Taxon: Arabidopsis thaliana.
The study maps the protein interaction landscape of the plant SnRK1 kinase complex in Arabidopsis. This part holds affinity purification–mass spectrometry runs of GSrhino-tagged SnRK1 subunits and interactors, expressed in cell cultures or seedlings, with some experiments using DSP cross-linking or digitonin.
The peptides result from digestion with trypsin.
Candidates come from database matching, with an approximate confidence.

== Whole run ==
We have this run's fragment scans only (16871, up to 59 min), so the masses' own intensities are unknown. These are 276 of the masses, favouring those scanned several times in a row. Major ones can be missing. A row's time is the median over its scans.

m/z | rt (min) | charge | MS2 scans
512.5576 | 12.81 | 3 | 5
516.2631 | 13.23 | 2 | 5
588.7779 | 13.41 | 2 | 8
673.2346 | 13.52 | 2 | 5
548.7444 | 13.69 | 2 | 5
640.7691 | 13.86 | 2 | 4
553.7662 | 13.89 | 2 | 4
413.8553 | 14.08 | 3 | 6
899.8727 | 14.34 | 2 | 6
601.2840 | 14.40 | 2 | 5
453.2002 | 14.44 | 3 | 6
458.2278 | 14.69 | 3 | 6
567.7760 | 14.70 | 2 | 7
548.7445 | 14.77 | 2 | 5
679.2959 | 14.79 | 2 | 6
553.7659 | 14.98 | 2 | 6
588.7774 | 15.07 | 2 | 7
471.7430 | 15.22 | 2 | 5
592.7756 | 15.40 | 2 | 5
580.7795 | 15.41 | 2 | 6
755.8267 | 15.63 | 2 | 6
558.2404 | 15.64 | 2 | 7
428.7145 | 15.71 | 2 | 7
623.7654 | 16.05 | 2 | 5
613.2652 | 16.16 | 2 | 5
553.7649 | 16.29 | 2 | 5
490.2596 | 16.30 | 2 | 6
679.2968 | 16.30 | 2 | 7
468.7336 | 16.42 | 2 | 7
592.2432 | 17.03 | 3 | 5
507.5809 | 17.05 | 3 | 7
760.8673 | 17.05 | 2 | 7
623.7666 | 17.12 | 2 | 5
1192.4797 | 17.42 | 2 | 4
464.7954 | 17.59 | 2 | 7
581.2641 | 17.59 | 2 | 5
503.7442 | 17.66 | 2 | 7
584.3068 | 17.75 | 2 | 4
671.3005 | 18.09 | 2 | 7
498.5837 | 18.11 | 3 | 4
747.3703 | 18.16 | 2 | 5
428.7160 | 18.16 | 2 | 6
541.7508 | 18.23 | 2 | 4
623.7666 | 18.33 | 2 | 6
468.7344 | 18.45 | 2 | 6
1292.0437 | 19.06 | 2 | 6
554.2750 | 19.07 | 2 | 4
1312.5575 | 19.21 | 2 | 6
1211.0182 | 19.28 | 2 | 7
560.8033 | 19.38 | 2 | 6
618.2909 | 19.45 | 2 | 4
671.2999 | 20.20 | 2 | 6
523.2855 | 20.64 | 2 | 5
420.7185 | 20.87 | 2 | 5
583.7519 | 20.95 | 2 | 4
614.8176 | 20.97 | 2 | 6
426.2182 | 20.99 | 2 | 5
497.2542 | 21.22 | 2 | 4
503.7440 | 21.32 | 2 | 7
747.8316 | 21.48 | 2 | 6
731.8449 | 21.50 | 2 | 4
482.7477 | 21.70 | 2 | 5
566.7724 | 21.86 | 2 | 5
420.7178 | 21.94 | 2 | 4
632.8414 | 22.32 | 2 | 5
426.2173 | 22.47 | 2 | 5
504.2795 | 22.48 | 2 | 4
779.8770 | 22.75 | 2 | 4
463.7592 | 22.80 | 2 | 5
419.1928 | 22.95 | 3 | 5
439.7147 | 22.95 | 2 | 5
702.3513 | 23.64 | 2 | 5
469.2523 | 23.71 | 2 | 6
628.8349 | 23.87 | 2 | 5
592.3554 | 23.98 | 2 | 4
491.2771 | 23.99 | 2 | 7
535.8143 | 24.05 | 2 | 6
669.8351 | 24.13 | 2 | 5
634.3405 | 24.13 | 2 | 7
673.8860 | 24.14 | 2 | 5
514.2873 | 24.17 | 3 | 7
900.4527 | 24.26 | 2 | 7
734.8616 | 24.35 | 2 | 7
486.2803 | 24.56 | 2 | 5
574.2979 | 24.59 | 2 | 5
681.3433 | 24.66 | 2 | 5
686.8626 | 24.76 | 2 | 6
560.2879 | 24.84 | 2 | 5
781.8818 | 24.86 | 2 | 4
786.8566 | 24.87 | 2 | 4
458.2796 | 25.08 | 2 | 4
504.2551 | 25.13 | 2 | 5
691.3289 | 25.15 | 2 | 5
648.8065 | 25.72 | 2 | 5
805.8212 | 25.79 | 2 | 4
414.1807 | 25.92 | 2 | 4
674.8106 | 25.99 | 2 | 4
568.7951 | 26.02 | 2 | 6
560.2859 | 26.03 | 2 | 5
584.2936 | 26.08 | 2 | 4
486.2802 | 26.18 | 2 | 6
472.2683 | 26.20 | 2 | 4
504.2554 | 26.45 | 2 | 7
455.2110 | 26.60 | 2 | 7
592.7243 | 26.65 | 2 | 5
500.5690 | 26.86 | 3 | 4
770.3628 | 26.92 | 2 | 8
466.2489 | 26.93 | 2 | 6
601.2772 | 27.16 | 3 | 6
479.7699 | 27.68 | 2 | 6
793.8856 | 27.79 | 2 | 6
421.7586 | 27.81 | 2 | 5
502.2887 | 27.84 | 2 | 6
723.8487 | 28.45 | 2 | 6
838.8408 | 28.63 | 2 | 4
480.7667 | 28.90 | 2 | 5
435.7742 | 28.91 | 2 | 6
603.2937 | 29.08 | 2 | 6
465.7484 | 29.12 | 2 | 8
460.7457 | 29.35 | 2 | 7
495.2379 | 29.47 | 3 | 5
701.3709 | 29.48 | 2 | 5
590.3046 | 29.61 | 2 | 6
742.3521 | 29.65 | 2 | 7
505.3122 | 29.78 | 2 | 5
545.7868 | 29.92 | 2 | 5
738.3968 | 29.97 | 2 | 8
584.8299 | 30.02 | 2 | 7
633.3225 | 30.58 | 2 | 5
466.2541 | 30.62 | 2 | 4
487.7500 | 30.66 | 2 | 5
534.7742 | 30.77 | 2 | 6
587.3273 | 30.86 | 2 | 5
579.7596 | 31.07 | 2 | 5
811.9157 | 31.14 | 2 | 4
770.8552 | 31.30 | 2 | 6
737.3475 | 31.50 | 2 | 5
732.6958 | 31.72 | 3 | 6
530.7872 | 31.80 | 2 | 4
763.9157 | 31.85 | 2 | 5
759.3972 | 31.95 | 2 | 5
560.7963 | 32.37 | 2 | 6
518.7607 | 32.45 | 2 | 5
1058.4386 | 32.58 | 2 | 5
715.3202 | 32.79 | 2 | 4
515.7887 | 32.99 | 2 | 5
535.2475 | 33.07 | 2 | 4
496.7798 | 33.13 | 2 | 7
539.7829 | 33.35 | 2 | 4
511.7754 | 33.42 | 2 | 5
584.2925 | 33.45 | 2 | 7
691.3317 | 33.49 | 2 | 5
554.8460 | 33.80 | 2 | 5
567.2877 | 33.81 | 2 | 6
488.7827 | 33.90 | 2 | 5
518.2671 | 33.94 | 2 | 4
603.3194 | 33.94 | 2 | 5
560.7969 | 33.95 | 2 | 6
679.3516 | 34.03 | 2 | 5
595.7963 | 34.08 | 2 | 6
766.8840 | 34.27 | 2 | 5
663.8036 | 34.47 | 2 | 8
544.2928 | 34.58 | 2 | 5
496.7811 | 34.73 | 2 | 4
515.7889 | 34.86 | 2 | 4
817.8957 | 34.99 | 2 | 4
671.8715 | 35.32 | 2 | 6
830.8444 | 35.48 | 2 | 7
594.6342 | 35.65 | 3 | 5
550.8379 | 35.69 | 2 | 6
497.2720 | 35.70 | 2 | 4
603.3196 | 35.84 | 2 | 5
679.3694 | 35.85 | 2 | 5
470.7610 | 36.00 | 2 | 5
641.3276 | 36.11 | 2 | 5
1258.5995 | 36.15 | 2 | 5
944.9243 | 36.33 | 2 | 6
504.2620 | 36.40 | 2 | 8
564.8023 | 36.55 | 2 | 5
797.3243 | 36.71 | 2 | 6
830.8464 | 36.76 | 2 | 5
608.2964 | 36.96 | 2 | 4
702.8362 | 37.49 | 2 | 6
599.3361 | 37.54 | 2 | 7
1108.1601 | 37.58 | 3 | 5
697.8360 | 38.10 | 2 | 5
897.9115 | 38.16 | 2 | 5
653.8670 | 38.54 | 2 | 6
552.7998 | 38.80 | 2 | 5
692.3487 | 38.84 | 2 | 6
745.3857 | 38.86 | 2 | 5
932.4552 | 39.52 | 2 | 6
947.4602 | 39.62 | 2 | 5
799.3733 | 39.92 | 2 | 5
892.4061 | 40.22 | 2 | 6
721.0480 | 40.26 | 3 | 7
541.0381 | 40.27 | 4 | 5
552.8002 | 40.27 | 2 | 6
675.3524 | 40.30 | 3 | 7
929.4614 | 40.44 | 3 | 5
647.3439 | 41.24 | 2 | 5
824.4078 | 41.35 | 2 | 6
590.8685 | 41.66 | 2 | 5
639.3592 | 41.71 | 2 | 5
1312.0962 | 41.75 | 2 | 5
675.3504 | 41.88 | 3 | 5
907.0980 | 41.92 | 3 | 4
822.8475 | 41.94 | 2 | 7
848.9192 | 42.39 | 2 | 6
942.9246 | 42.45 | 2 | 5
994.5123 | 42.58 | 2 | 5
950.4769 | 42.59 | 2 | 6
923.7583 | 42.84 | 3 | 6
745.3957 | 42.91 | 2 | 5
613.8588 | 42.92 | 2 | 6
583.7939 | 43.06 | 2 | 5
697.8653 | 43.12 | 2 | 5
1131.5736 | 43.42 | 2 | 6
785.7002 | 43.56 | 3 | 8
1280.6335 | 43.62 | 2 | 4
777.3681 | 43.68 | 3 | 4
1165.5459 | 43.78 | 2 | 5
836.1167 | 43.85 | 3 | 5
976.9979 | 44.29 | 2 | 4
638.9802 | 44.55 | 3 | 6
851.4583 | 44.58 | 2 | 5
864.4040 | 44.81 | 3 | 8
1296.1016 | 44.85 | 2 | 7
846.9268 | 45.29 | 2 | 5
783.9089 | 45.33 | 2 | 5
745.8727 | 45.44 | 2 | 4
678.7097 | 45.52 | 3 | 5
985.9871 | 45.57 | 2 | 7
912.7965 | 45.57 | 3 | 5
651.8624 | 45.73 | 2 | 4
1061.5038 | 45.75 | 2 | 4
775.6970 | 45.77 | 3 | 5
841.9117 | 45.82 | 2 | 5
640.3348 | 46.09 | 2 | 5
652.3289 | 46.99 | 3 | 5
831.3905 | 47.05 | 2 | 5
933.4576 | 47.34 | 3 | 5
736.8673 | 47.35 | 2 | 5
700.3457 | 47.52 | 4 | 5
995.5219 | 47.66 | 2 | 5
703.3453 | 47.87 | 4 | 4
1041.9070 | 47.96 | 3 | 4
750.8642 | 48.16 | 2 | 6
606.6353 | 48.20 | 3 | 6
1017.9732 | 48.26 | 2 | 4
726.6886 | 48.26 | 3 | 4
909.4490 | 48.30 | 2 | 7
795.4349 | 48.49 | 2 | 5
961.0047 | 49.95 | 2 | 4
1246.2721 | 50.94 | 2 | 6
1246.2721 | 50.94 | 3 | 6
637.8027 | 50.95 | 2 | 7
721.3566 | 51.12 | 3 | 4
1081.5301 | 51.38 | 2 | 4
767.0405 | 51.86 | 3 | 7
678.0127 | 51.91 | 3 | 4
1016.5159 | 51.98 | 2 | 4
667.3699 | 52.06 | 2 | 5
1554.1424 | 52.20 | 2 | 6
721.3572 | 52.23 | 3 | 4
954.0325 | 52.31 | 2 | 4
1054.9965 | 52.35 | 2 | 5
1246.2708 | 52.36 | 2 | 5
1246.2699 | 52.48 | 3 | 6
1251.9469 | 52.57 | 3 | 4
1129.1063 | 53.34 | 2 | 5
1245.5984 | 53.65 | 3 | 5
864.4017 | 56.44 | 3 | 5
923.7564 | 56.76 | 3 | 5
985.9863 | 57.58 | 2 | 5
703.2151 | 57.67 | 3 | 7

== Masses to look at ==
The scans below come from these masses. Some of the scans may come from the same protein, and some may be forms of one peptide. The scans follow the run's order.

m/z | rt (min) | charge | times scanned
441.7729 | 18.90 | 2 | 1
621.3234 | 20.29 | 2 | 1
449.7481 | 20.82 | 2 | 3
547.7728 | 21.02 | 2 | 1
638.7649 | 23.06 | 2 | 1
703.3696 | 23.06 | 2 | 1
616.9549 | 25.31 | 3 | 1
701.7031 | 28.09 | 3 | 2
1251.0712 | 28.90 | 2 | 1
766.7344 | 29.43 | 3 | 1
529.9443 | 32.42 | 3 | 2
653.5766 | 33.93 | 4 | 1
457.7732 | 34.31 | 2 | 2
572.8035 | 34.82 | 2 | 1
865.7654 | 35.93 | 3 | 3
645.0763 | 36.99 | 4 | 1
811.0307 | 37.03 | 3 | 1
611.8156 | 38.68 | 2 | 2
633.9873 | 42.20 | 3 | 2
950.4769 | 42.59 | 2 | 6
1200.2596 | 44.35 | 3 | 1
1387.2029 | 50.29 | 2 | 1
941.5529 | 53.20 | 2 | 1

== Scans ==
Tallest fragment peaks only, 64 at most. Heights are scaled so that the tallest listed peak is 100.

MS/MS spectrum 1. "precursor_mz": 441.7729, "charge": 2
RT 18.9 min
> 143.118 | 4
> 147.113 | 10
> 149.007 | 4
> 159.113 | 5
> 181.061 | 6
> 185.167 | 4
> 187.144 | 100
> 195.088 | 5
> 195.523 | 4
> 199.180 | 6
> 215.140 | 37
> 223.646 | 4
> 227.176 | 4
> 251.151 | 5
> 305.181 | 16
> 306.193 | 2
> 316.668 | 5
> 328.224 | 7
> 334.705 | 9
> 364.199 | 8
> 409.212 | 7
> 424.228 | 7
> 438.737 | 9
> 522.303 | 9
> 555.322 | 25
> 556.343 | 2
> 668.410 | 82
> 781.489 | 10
Annotation: 147.11 (y1), 305.18 (y3), 555.32 (y5), 668.41 (y6), 334.71 (y6++), 781.49 (y7), 215.14 (b2), 328.22 (b3), 424.23 (y4-H2O), 187.14 (a2), 195.09 (int(HG)), 199.18 (int(LI-CO)), 227.18 (int(LI)), 251.15 (int(LH))
Call: TLILHGTK
Estimated confidence: very high, 99%
From: Ribosome production factor 2 homolog (At3g23620, Q9LUG5)

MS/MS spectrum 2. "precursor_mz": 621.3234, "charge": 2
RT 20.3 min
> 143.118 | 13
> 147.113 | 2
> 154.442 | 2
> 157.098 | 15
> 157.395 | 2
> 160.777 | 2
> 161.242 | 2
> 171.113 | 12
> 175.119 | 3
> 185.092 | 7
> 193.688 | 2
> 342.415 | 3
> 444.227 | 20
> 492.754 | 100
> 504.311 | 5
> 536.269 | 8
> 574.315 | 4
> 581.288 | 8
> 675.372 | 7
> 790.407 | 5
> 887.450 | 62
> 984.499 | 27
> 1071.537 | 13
Annotation: 147.11 (y1), 574.32 (y5), 675.37 (y6), 887.45 (y8), 444.23 (y8++), 984.50 (y9), 492.75 (y9++), 1071.54 (y10), 536.27 (y10++), 171.11 (b2), 143.12 (a2), 157.10 (int(SP-CO)), 185.09 (int(SP))
Call: AVSPPDTVEQAK
Estimated confidence: very high, 99%
From: SNF1-related protein kinase catalytic subunit alpha KIN11 (KIN11, P92958)

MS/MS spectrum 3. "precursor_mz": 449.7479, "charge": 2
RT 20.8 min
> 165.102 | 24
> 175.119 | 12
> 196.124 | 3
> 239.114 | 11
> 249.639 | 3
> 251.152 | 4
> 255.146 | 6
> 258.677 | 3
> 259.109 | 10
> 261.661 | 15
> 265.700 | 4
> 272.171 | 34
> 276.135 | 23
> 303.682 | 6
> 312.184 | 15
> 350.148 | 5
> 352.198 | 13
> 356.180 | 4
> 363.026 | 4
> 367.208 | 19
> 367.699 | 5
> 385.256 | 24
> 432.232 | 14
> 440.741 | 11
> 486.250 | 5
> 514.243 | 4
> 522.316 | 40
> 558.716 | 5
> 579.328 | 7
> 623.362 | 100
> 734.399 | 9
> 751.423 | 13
Annotation: 175.12 (y1), 272.17 (y2), 385.26 (y3), 522.32 (y4), 261.66 (y4++), 623.36 (y5), 312.18 (y5++), 751.42 (y6), 276.14 (b2), 514.24 (b4), 255.15 (y2-NH3), 734.40 (y6-NH3), 367.21 (y6-H2O++), 367.70 (y6-NH3++), 259.11 (b2-NH3), 486.25 (a4), 440.74 (precursor-H2O++), 239.11 (int(TH)), 251.15 (int(HL)), 352.20 (int(THL))
Call: FQTHLPR
Estimated confidence: very high, 99%
From: SNF1-related protein kinase catalytic subunit alpha KIN11 (KIN11, P92958)

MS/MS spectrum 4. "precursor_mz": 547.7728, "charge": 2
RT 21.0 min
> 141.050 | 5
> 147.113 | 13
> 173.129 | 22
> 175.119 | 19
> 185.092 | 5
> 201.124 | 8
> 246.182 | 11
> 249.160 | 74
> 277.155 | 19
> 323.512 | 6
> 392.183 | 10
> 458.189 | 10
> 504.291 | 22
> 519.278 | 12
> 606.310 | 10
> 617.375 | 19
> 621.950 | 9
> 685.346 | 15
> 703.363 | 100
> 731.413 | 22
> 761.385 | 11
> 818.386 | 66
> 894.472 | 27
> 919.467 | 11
Annotation: 147.11 (y1), 246.18 (y2), 519.28 (y5), 606.31 (y6), 703.36 (y7), 818.39 (y8), 277.16 (b2), 392.18 (b3), 685.35 (y7-H2O), 249.16 (a2), 185.09 (int(PS)), 458.19 (int(PSTGD))
Call: YLDPSTGDVK
Estimated confidence: very high, 99%
From: Peroxiredoxin-2E, chloroplastic (PRXIIE, Q949U7)

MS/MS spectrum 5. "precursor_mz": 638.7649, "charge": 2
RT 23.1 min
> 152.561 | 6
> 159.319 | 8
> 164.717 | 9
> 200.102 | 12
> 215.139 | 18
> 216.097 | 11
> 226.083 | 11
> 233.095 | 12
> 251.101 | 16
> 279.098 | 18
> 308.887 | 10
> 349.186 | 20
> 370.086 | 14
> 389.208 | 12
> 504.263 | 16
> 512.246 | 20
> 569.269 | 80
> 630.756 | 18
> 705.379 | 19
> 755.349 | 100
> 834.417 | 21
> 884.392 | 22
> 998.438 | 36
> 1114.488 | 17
Annotation: 349.19 (y3), 512.25 (y4), 569.27 (y5), 755.35 (y6), 884.39 (y7), 998.44 (y8), 279.10 (b2), 251.10 (a2)
Call: YDNEWGYSSR
Estimated confidence: very high, 99%
From: Glyceraldehyde-3-phosphate dehydrogenase GAPC2, cytosolic (GAPC2, Q9FX54) (or a close relative)

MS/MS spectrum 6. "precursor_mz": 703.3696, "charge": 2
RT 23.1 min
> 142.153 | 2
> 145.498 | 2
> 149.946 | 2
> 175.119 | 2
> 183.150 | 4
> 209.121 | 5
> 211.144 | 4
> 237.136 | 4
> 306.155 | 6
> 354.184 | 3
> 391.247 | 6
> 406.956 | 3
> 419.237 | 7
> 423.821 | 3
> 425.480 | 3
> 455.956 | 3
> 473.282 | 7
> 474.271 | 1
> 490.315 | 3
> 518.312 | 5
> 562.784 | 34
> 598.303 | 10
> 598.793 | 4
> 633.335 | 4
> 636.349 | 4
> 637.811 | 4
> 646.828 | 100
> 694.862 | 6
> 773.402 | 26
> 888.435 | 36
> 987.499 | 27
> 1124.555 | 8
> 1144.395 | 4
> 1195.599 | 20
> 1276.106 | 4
Annotation: 175.12 (y1), 473.28 (y5), 636.35 (y6), 773.40 (y7), 888.44 (y8), 987.50 (y9), 1124.56 (y10), 562.78 (y10++), 1195.60 (y11), 598.30 (y11++), 646.83 (y12++), 211.14 (b2), 419.24 (b4), 518.31 (b5), 633.34 (b6), 183.15 (a2), 391.25 (a4), 490.32 (a5), 694.86 (precursor-NH3++), 237.14 (int(HV)), 306.16 (int(PAH))
Call: IPAHVDHYGLGAR
Estimated confidence: very high, 99%
From: SNF1-related protein kinase catalytic subunit alpha KIN11 (KIN11, P92958)

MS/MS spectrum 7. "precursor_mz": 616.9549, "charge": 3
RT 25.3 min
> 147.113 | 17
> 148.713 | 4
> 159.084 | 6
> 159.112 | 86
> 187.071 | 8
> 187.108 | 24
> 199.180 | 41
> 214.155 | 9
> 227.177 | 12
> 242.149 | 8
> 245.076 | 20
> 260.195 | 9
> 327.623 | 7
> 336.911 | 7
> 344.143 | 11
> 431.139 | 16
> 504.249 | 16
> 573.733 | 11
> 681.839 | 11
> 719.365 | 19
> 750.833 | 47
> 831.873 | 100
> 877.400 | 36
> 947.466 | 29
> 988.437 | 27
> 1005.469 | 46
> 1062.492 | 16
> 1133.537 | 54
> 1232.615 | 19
Annotation: 147.11 (y1), 719.37 (y7), 947.47 (y9), 1062.49 (y10), 1133.54 (y11), 1232.62 (y12), 831.87 (y16++), 187.11 (b2), 159.11 (a2), 187.07 (int(GE)), 245.08 (int(ED)), 344.14 (int(DEV)), 431.14 (int(GEDE))
Call: SVGEDEVADDLNASGDKK
Estimated confidence: high, 90%
From: hypothetical protein (At2g42650, A0A178VXM8)

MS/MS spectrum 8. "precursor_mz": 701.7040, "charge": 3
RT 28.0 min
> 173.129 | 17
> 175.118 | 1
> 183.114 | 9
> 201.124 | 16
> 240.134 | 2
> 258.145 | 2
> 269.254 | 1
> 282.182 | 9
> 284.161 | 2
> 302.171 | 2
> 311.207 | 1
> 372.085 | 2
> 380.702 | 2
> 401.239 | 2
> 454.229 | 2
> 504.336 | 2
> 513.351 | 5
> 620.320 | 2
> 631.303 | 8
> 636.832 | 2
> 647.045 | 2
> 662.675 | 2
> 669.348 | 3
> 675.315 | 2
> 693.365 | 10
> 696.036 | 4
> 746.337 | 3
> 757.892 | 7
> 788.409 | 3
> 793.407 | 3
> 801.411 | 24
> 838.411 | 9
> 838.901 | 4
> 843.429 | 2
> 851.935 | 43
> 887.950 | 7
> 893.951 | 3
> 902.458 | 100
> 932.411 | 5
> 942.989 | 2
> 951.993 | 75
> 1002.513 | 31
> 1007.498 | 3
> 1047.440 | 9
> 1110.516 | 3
Annotation: 513.35 (y4), 636.83 (y10++), 757.89 (y12++), 801.41 (y13++), 851.94 (y14++), 902.46 (y15++), 951.99 (y16++), 1002.51 (y17++), 201.12 (b2), 401.24 (b4), 843.43 (y14-NH3++), 893.95 (y15-NH3++), 942.99 (y16-H2O++), 183.11 (b2-H2O), 282.18 (b3-H2O), 173.13 (a2), 284.16 (int(TVT-H2O)), 302.17 (int(TVT))
Call: VTVTTSEISREEEEPIRK
Estimated confidence: very high, 99%
From: Ribosomal RNA-processing protein 17 (At1g11240, A0A654E8Y1)

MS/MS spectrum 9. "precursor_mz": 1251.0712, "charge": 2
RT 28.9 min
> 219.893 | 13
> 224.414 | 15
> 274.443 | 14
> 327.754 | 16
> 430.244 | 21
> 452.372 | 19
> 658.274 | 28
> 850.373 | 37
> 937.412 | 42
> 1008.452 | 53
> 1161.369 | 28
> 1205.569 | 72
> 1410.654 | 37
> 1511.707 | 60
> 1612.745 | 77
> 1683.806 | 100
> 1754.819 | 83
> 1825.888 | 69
Annotation: 850.37 (y8), 937.41 (y9), 1008.45 (y10), 1410.65 (y14), 1511.71 (y15), 1612.75 (y16), 1683.81 (y17), 1754.82 (y18), 1825.89 (y19), 658.27 (b7-H2O)
Call: SETTADAAAATTTTTVASGSSDEDLK
Estimated confidence: high, 90%
From: SKP1-like protein 1B (SKP1B, Q9FHW7)

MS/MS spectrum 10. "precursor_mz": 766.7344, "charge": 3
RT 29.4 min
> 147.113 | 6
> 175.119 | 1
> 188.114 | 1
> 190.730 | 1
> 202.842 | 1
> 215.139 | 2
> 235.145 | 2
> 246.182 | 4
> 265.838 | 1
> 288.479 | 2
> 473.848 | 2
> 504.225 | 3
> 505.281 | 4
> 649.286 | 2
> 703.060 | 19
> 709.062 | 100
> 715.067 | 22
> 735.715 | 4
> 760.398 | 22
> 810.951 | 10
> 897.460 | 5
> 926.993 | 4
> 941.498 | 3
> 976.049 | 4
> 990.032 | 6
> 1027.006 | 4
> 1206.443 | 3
Annotation: no ion series assigned
Call: none found

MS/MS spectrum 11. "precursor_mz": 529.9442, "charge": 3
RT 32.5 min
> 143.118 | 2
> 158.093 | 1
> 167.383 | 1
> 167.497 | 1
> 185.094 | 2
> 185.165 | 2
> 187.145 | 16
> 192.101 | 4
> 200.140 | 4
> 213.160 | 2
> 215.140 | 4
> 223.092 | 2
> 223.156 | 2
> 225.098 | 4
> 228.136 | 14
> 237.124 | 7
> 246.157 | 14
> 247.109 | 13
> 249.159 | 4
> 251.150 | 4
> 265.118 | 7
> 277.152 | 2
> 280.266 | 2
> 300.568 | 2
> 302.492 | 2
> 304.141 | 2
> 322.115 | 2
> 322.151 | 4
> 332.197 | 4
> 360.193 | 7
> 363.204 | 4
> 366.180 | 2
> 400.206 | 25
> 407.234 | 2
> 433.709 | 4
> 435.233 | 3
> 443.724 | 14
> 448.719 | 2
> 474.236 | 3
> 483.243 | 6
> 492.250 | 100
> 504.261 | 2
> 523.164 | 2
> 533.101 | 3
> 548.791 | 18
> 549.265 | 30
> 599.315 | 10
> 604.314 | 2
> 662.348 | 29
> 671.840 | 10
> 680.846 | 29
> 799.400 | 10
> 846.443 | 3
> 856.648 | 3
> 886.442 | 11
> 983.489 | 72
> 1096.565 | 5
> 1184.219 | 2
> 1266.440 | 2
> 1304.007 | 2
Annotation: 246.16 (y2), 549.27 (y5), 662.35 (y6), 799.40 (y7), 400.21 (y7++), 886.44 (y8), 443.72 (y8++), 983.49 (y9), 1096.57 (y10), 548.79 (y10++), 599.32 (y11++), 680.85 (y12++), 228.14 (b3), 492.25 (b5), 671.84 (b13++), 158.09 (y1-NH3), 483.24 (y9-H2O++), 474.24 (b5-H2O), 200.14 (a3), 185.09 (int(PS)), 187.15 (int(TL-CO)), 215.14 (int(TL)), 223.16 (int(HL-CO)), 225.10 (int(SH)), 237.12 (int(YT-CO)), 247.11 (int(YT-H2O)), 251.15 (int(HL)), 265.12 (int(YT)), 304.14 (int(PSH-H2O)), 322.15 (int(PSH)), 435.23 (int(LPSH))
Call: GGIYTLPSHLSSEAR
Estimated confidence: very high, 99%
From: SNF1-related protein kinase catalytic subunit alpha KIN11 (KIN11, P92958)

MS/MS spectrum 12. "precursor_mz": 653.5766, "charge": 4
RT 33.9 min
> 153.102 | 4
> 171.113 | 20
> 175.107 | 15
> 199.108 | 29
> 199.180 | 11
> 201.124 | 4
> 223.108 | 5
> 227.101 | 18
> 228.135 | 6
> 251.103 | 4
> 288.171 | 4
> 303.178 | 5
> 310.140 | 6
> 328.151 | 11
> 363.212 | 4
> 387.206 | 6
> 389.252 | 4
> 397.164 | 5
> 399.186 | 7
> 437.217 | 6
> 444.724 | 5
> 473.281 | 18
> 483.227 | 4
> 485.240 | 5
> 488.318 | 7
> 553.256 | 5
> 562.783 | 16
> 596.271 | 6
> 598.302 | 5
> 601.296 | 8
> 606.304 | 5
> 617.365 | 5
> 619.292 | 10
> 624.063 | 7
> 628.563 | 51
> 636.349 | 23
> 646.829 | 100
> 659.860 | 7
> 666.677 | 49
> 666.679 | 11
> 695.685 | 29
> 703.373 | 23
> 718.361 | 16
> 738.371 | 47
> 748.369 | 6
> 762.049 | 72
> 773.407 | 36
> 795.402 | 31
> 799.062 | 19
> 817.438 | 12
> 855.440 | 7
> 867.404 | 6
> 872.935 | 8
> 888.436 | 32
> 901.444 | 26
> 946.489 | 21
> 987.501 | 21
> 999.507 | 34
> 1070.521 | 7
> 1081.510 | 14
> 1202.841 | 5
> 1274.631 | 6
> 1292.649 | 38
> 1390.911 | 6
Compared with scan 6, the neutral mass is about 1205.55 Da heavier. Shared peaks include that scan's y5, y6, y7, y8, y9, y10++, y11++ and y12++.
Annotation: 303.18 (y3), 473.28 (y5), 636.35 (y6), 773.41 (y7), 387.21 (y7++), 888.44 (y8), 444.72 (y8++), 987.50 (y9), 562.78 (y10++), 598.30 (y11++), 1292.65 (y12), 646.83 (y12++), 703.37 (y13++), 872.94 (y15++), 901.44 (y16++), 601.30 (y16+++), 999.51 (y18++), 666.68 (y18+++), 695.69 (y19+++), 738.37 (y21+++), 762.05 (y22+++), 199.11 (b2), 328.15 (b3), 399.19 (b4), 1274.63 (y12-H2O), 795.40 (y14-H2O++), 310.14 (b3-H2O), 596.27 (b7-H2O), 171.11 (a2), 227.10 (int(PE)), 228.14 (int(GLG)), 397.16 (int(GHW(+15.99)))
Call: TPEAGASPVGHW(+15.99)IPAHVDHYGLGAR
Estimated confidence: moderate, 70%
From: SNF1-related protein kinase catalytic subunit alpha KIN11 (KIN11, P92958), if the peptide is right

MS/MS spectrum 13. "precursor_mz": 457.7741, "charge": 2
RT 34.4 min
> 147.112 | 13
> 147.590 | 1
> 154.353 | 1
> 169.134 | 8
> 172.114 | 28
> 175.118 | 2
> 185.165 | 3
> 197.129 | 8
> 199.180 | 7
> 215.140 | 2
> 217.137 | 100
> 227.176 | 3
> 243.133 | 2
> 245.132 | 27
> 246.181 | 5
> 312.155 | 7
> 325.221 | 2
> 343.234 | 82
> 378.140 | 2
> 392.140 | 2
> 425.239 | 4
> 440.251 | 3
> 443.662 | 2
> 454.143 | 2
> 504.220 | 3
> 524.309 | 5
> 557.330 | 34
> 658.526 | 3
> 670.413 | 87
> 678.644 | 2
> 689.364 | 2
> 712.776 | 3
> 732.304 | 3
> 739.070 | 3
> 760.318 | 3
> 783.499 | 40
Annotation: 147.11 (y1), 246.18 (y2), 343.23 (y3), 557.33 (y5), 670.41 (y6), 783.50 (y7), 245.13 (b2), 325.22 (y3-H2O), 440.25 (y4-H2O), 217.14 (a2), 169.13 (int(PV-CO)), 197.13 (int(PV)), 199.18 (int(LI-CO)), 227.18 (int(LI)), 312.16 (int(VDP)), 425.24 (int(IVDP))
Call: MLIVDPVK
Estimated confidence: very high, 99%
From: SNF1-related protein kinase catalytic subunit alpha KIN11 (KIN11, P92958)

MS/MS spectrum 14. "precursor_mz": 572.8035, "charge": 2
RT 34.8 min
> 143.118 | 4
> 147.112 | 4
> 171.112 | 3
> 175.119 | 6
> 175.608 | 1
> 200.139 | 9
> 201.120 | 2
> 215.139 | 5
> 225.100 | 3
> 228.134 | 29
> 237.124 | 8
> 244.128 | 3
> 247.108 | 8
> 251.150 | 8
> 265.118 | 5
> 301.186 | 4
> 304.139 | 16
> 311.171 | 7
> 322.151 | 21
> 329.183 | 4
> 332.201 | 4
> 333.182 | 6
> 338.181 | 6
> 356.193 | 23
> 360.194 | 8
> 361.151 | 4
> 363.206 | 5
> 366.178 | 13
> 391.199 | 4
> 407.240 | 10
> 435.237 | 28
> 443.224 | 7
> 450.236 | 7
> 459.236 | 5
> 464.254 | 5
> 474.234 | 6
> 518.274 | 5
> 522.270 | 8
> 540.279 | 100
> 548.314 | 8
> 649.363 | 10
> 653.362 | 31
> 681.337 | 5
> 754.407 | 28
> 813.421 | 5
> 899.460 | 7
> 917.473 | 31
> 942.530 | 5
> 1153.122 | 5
Relative to scan 11, the neutral mass is about 443.22 Da lighter. Shared peaks include that scan's b3. Shifted by that mass, divided by the ion's charge: that scan's y8 to 443.22 (y4 here), y9 to 540.28 (y5 here), y10 to 653.36 (y6 here), y12++ to 459.24 (y8++ here).
Annotation: 356.19 (y3), 443.22 (y4), 540.28 (y5), 653.36 (y6), 754.41 (y7), 917.47 (y8), 459.24 (y8++), 228.13 (b3), 391.20 (b4), 201.12 (y2-H2O), 338.18 (y3-H2O), 522.27 (y5-H2O), 899.46 (y8-H2O), 450.24 (y8-H2O++), 474.23 (b5-H2O), 200.14 (a3), 363.21 (a4), 143.12 (int(GI-CO)), 171.11 (int(GI)), 215.14 (int(TL)), 225.10 (int(SH)), 237.12 (int(YT-CO)), 247.11 (int(YT-H2O)), 251.15 (int(HL)), 265.12 (int(YT)), 304.14 (int(PSH-H2O)), 322.15 (int(PSH)), 435.24 (int(LPSH))
Call: GGIYTLPSHLS
Estimated confidence: very high, 99%
From: SNF1-related protein kinase catalytic subunit alpha KIN11 (KIN11, P92958) (or a close relative)

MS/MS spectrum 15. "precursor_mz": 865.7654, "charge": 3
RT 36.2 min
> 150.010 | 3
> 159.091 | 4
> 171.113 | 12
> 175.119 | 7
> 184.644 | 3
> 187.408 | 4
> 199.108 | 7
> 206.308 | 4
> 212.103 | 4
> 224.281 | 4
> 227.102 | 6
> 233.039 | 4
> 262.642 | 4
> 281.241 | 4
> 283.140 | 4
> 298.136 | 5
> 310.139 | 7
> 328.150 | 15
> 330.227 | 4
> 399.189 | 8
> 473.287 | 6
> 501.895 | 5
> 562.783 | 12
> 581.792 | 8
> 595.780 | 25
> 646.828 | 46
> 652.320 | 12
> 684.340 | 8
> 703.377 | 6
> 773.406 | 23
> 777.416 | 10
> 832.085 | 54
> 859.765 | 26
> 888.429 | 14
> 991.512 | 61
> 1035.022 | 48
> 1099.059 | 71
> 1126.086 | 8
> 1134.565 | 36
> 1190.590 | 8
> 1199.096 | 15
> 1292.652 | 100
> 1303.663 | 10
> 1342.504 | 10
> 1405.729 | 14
Compared with scan 6, this peptide measures about 1189.55 Da heavier. Shared peaks include that scan's y1, y5, y7, y8, y10++ and y12++.
Annotation: 175.12 (y1), 473.29 (y5), 773.41 (y7), 888.43 (y8), 562.78 (y10++), 1292.65 (y12), 646.83 (y12++), 1405.73 (y13), 703.38 (y13++), 991.51 (y18++), 1035.02 (y19++), 1099.06 (y21++), 1134.57 (y22++), 1199.10 (y23++), 832.09 (y24+++), 199.11 (b2), 328.15 (b3), 399.19 (b4), 595.78 (b12++), 1303.66 (b13), 652.32 (b13++), 1190.59 (y23-NH3++), 310.14 (b3-H2O), 171.11 (a2), 859.77 (precursor-H2O+++), 227.10 (int(PE)), 159.09 (immonium W)
Call: TPEAGASPVGHWIPAHVDHYGLGAR
Estimated confidence: very high, 99%
From: SNF1-related protein kinase catalytic subunit alpha KIN11 (KIN11, P92958)

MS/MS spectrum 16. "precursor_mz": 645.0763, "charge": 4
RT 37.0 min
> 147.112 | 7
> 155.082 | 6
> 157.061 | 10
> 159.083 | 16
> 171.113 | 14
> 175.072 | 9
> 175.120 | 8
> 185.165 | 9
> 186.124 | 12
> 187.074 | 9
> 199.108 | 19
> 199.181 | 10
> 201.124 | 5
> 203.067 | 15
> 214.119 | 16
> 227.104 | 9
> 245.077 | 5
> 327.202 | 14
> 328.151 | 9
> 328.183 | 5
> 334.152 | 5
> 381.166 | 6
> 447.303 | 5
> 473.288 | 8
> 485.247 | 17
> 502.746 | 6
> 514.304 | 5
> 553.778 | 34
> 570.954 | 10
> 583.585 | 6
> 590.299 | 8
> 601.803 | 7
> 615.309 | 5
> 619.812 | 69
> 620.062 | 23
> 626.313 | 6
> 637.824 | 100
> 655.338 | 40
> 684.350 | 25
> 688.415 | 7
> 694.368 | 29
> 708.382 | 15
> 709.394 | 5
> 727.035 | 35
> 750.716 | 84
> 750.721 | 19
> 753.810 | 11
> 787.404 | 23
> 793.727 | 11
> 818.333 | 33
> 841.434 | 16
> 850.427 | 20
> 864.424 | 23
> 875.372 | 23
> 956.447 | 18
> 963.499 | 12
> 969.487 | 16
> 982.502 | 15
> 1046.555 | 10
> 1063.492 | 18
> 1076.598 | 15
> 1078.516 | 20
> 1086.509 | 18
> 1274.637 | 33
Against scan 15, the neutral mass is about 18.00 Da lighter. The peaks in common include that scan's b2, b3, y1 and y5. Shifted by that mass, divided by the ion's charge: scan 15's y10++ to 553.78, y12 to 1274.64, y12++ to 637.82, y13++ to 694.37, y18++ to 982.50.
Annotation: 175.12 (y1), 473.29 (y5), 969.49 (y9), 485.25 (y9++), 553.78 (y10++), 1274.64 (y12), 637.82 (y12++), 694.37 (y13++), 787.40 (y14++), 570.95 (y15+++), 982.50 (y18++), 655.34 (y18+++), 684.35 (y19+++), 727.04 (y21+++), 750.72 (y22+++), 793.73 (y23+++), 619.81 (y24++++), 199.11 (b2), 328.15 (b3), 502.75 (b11++), 171.11 (a2), 227.10 (int(PE)), 334.15 (int(HVD(-18.01))), 381.17 (int(GHW)), 620.06 (y24++++ 13C)
Call: TPEAGASPVGHWIPAHVD(-18.01)HYGLGAR
Estimated confidence: high, 85%
From: SNF1-related protein kinase catalytic subunit alpha KIN11 (KIN11, P92958)

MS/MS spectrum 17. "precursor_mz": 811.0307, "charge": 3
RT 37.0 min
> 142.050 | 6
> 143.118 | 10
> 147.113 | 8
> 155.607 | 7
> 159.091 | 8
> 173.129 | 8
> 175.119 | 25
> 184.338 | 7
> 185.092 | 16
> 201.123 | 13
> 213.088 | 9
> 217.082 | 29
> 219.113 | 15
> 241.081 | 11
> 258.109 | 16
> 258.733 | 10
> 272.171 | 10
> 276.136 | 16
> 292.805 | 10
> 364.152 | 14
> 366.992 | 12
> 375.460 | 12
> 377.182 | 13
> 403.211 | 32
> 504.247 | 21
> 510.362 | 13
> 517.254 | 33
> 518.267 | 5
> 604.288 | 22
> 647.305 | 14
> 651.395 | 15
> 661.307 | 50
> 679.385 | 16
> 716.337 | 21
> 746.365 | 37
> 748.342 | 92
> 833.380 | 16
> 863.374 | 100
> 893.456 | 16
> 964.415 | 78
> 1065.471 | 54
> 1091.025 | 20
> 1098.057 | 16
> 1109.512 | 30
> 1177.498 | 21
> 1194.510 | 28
Annotation: 175.12 (y1), 403.21 (y3), 517.25 (y4), 604.29 (y5), 661.31 (y6), 748.34 (y7), 863.37 (y8), 964.42 (y9), 1065.47 (y10), 1194.51 (y11), 504.25 (b5), 746.37 (b7), 1109.51 (b10), 1177.50 (y11-NH3), 185.09 (int(PS)), 217.08 (int(ES)), 258.11 (int(QE)), 276.14 (int(FQ)), 364.15 (int(SEF)), 647.31 (int(PSGYLE))
Call: VPSGYLESEFQETTDSGSNPMR
Estimated confidence: very high, 99%
From: SNF1-related protein kinase catalytic subunit alpha KIN11 (KIN11, P92958)

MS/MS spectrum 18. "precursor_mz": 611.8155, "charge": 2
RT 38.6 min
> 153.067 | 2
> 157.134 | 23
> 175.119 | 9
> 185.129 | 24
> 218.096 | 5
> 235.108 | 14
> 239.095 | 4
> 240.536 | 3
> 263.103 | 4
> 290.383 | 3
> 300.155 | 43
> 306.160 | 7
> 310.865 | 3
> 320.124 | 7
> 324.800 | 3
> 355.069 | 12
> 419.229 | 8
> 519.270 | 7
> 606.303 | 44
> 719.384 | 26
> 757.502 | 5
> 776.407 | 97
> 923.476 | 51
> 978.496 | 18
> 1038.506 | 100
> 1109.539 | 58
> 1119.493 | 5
Annotation: 175.12 (y1), 306.16 (y2), 519.27 (y4), 606.30 (y5), 719.38 (y6), 776.41 (y7), 923.48 (y8), 1038.51 (y9), 1109.54 (y10), 185.13 (b2), 300.16 (b3), 157.13 (a2), 235.11 (int(DF-CO)), 263.10 (int(DF)), 320.12 (int(DFG))
Call: IADFGLSNVMR
Estimated confidence: very high, 99%
From: SNF1-related protein kinase catalytic subunit alpha KIN11 (KIN11, P92958)

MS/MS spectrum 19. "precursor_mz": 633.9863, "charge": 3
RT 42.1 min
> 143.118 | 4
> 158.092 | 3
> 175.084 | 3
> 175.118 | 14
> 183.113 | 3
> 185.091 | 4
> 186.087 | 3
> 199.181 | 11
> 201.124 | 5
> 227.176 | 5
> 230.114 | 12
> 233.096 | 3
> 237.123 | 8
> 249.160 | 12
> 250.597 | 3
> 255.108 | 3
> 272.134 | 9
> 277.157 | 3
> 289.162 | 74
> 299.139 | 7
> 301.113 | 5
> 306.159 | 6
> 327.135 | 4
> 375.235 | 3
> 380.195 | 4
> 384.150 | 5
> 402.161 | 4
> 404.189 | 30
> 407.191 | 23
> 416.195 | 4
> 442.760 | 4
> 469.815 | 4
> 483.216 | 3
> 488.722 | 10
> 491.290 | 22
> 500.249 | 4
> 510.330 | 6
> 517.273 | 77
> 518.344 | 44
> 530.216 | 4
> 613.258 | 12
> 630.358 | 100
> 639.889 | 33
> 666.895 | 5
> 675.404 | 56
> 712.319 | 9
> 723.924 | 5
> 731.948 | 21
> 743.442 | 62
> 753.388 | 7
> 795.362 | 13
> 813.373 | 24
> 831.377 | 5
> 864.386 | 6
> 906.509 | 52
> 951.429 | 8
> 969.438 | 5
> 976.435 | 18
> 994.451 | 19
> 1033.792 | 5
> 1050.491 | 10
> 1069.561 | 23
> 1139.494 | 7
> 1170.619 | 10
Annotation: 175.12 (y1), 289.16 (y2), 404.19 (y3), 517.27 (y4), 630.36 (y5), 743.44 (y6), 906.51 (y7), 1069.56 (y8), 1170.62 (y9), 230.11 (b2), 530.22 (b5), 831.38 (b8), 994.45 (b9), 158.09 (y1-NH3), 272.13 (y2-NH3), 500.25 (y4-NH3), 327.14 (b3-NH3), 613.26 (b6-H2O), 712.32 (b7-H2O), 813.37 (b8-H2O), 976.44 (b9-H2O), 1139.49 (b10-H2O), 183.11 (int(TV-H2O)), 199.18 (int(LL-CO)), 201.12 (int(TV)), 227.18 (int(LL)), 249.16 (int(YL-CO)), 277.16 (int(YL)), 301.11 (int(NDA)), 402.16 (int(NDAT))
Call: TQNDATVTYYLLLDNR
Estimated confidence: very high, 99%
From: SNF1-related protein kinase catalytic subunit alpha KIN11 (KIN11, P92958)

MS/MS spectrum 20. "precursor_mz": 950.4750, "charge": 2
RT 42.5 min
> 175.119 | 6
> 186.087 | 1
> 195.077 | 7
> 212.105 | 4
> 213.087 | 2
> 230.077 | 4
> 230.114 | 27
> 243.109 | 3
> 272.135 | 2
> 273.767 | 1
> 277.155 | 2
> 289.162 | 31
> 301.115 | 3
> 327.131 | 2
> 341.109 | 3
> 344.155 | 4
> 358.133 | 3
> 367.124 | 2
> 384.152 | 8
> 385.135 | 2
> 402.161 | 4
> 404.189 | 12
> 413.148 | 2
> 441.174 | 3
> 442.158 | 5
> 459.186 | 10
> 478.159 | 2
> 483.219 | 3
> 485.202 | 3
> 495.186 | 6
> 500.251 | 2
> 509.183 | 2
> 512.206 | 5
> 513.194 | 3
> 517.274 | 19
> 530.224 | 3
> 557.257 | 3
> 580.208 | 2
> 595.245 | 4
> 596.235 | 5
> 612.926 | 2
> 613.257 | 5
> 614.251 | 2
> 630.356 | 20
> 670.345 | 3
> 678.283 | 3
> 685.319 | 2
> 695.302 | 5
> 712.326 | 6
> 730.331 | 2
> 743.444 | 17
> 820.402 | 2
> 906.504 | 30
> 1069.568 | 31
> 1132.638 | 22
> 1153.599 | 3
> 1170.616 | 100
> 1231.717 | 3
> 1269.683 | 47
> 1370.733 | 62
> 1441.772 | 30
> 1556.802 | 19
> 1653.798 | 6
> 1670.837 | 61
Same neutral mass as scan 19, in a different charge state and at about the same time. The peaks in common include that scan's y2, y3, y4, y5, y6, y7, y8 and y9.
Annotation: 175.12 (y1), 289.16 (y2), 404.19 (y3), 517.27 (y4), 630.36 (y5), 743.44 (y6), 906.50 (y7), 1069.57 (y8), 1170.62 (y9), 1269.68 (y10), 1370.73 (y11), 1441.77 (y12), 1556.80 (y13), 1670.84 (y14), 230.11 (b2), 344.16 (b3), 459.19 (b4), 530.22 (b5), 730.33 (b7), 272.14 (y2-NH3), 500.25 (y4-NH3), 1153.60 (y9-NH3), 212.11 (b2-H2O), 213.09 (b2-NH3), 327.13 (b3-NH3), 441.17 (b4-H2O), 442.16 (b4-NH3), 512.21 (b5-H2O), 513.19 (b5-NH3), 613.26 (b6-H2O), 712.33 (b7-H2O), 230.08 (int(ND)), 243.11 (int(QN)), 277.16 (int(YL)), 301.12 (int(NDA)), 358.13 (int(QND)), 402.16 (int(NDAT))
Call: TQNDATVTYYLLLDNR
Estimated confidence: very high, 99%
From: SNF1-related protein kinase catalytic subunit alpha KIN11 (KIN11, P92958)

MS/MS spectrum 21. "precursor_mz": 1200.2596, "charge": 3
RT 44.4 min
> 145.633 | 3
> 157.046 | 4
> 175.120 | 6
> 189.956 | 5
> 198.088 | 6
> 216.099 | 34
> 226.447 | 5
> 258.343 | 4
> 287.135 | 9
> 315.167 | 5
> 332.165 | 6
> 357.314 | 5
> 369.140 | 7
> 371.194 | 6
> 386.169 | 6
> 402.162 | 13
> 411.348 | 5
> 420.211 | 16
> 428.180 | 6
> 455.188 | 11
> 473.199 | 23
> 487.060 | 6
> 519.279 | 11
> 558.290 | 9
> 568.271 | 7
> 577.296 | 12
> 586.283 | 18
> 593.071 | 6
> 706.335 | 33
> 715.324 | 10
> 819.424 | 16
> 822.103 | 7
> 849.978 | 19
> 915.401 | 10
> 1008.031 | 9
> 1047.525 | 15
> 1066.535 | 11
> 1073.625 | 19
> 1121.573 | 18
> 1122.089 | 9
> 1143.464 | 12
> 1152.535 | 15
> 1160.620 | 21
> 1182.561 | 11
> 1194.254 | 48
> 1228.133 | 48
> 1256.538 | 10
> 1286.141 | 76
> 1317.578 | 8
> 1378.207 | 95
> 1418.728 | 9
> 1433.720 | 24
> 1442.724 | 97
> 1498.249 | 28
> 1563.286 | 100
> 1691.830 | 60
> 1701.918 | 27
Annotation: 420.21 (y4), 519.28 (y5), 1073.63 (y10), 849.98 (y15++), 1121.57 (y20++), 1286.14 (y23++), 1378.21 (y25++), 1442.72 (y26++), 216.10 (b2), 287.14 (b3), 402.16 (b4), 473.20 (b5), 586.28 (b6), 715.32 (b7), 915.40 (b9), 315.17 (y3-H2O), 1433.72 (y26-H2O++), 1498.25 (y27-H2O++), 198.09 (b2-H2O), 455.19 (b5-H2O), 568.27 (b6-H2O), 558.29 (a6), 1194.25 (precursor-H2O+++), 371.19 (int(ADAL)), 386.17 (int(QADA))
Call: SQADALEEALDVDDLEADRKPEDLQLSIVSGEK
Estimated confidence: high, 90%
From: Eukaryotic translation initiation factor 3 subunit A (TIF3A1, Q9LD55)

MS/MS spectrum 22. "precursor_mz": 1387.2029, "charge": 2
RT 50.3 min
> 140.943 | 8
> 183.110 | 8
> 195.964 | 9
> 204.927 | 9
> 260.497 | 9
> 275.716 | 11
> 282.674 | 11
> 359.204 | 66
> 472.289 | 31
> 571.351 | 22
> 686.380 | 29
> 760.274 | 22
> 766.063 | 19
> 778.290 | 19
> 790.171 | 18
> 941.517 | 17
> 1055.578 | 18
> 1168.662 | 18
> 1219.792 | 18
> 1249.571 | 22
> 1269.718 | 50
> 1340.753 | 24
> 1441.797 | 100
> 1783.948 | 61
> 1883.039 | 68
Annotation: 359.20 (y3), 472.29 (y4), 571.35 (y5), 686.38 (y6), 1055.58 (y10), 1168.66 (y11), 1269.72 (y12), 1340.75 (y13), 1441.80 (y14), 1783.95 (y17), 1883.04 (y18), 778.29 (b7), 183.11 (b2-H2O), 760.27 (b7-H2O)
Call: LSMESDDIVENVTATLNGVVDVLPSR
Estimated confidence: high, 90%
From: hypothetical protein (At2g42650, A0A178VXM8)

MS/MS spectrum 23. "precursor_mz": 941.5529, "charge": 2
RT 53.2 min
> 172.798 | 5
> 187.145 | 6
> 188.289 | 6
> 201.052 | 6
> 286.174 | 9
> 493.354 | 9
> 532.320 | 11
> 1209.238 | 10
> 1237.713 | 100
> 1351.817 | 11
Annotation: 1237.71 (y12), 286.17 (b3), 532.32 (b5), 187.15 (a2)
Call: TLAFVLPILESLVNGPAK
Estimated confidence: low, 60%
From: DEAD-box ATP-dependent RNA helicase 7 (RH7, Q39189), if the peptide is right

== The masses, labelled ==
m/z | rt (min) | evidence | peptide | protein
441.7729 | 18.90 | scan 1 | TLILHGTK | At3g23620
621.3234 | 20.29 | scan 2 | AVSPPDTVEQAK | KIN11
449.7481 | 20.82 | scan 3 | FQTHLPR | KIN11
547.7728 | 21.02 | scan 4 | YLDPSTGDVK | PRXIIE
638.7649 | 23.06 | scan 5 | YDNEWGYSSR | GAPC2 (or a close relative)
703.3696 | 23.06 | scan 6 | IPAHVDHYGLGAR | KIN11
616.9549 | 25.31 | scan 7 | SVGEDEVADDLNASGDKK | hypothetical protein (A0A178VXM8)
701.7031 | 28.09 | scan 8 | VTVTTSEISREEEEPIRK | Ribosomal RNA-processing protein 17 (A0A654E8Y1)
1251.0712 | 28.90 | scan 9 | SETTADAAAATTTTTVASGSSDEDLK | SKP1B
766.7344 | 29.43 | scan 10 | unknown | -
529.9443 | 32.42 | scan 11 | GGIYTLPSHLSSEAR | KIN11
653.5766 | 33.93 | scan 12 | TPEAGASPVGHW(+15.99)IPAHVDHYGLGAR (uncertain) | KIN11, if the peptide is right
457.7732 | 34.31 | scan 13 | MLIVDPVK | KIN11
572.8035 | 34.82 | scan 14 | GGIYTLPSHLS | KIN11 (or a close relative)
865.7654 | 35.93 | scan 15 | TPEAGASPVGHWIPAHVDHYGLGAR | KIN11
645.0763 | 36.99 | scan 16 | TPEAGASPVGHWIPAHVD(-18.01)HYGLGAR | KIN11
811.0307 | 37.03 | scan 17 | VPSGYLESEFQETTDSGSNPMR | KIN11
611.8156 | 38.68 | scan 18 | IADFGLSNVMR | KIN11
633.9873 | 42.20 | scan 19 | TQNDATVTYYLLLDNR | KIN11
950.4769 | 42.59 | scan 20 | TQNDATVTYYLLLDNR | KIN11
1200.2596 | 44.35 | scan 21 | SQADALEEALDVDDLEADRKPEDLQLSIVSGEK | TIF3A1
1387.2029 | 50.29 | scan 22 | LSMESDDIVENVTATLNGVVDVLPSR | hypothetical protein (A0A178VXM8)
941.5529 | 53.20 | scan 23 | TLAFVLPILESLVNGPAK (uncertain) | RH7, if the peptide is right

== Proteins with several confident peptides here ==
- Scans 2, 3, 6, 11, 13, 14, 15, 16, 17, 18, 19 and 20: 10 peptides of SNF1-related protein kinase catalytic subunit alpha KIN11 (KIN11, P92958). These scans cover residues 159-169, 232-246, 252-259, 272-278, 281-292, 320-335 and 338-384 of its 512 residues. 1 of the peptides could also come from a close relative. Scan 12 may belong here too.
- Scans 7 and 22: 2 peptides of hypothetical protein (At2g42650, A0A178VXM8). These scans cover residues 194-219 and 307-324 of its 372 residues.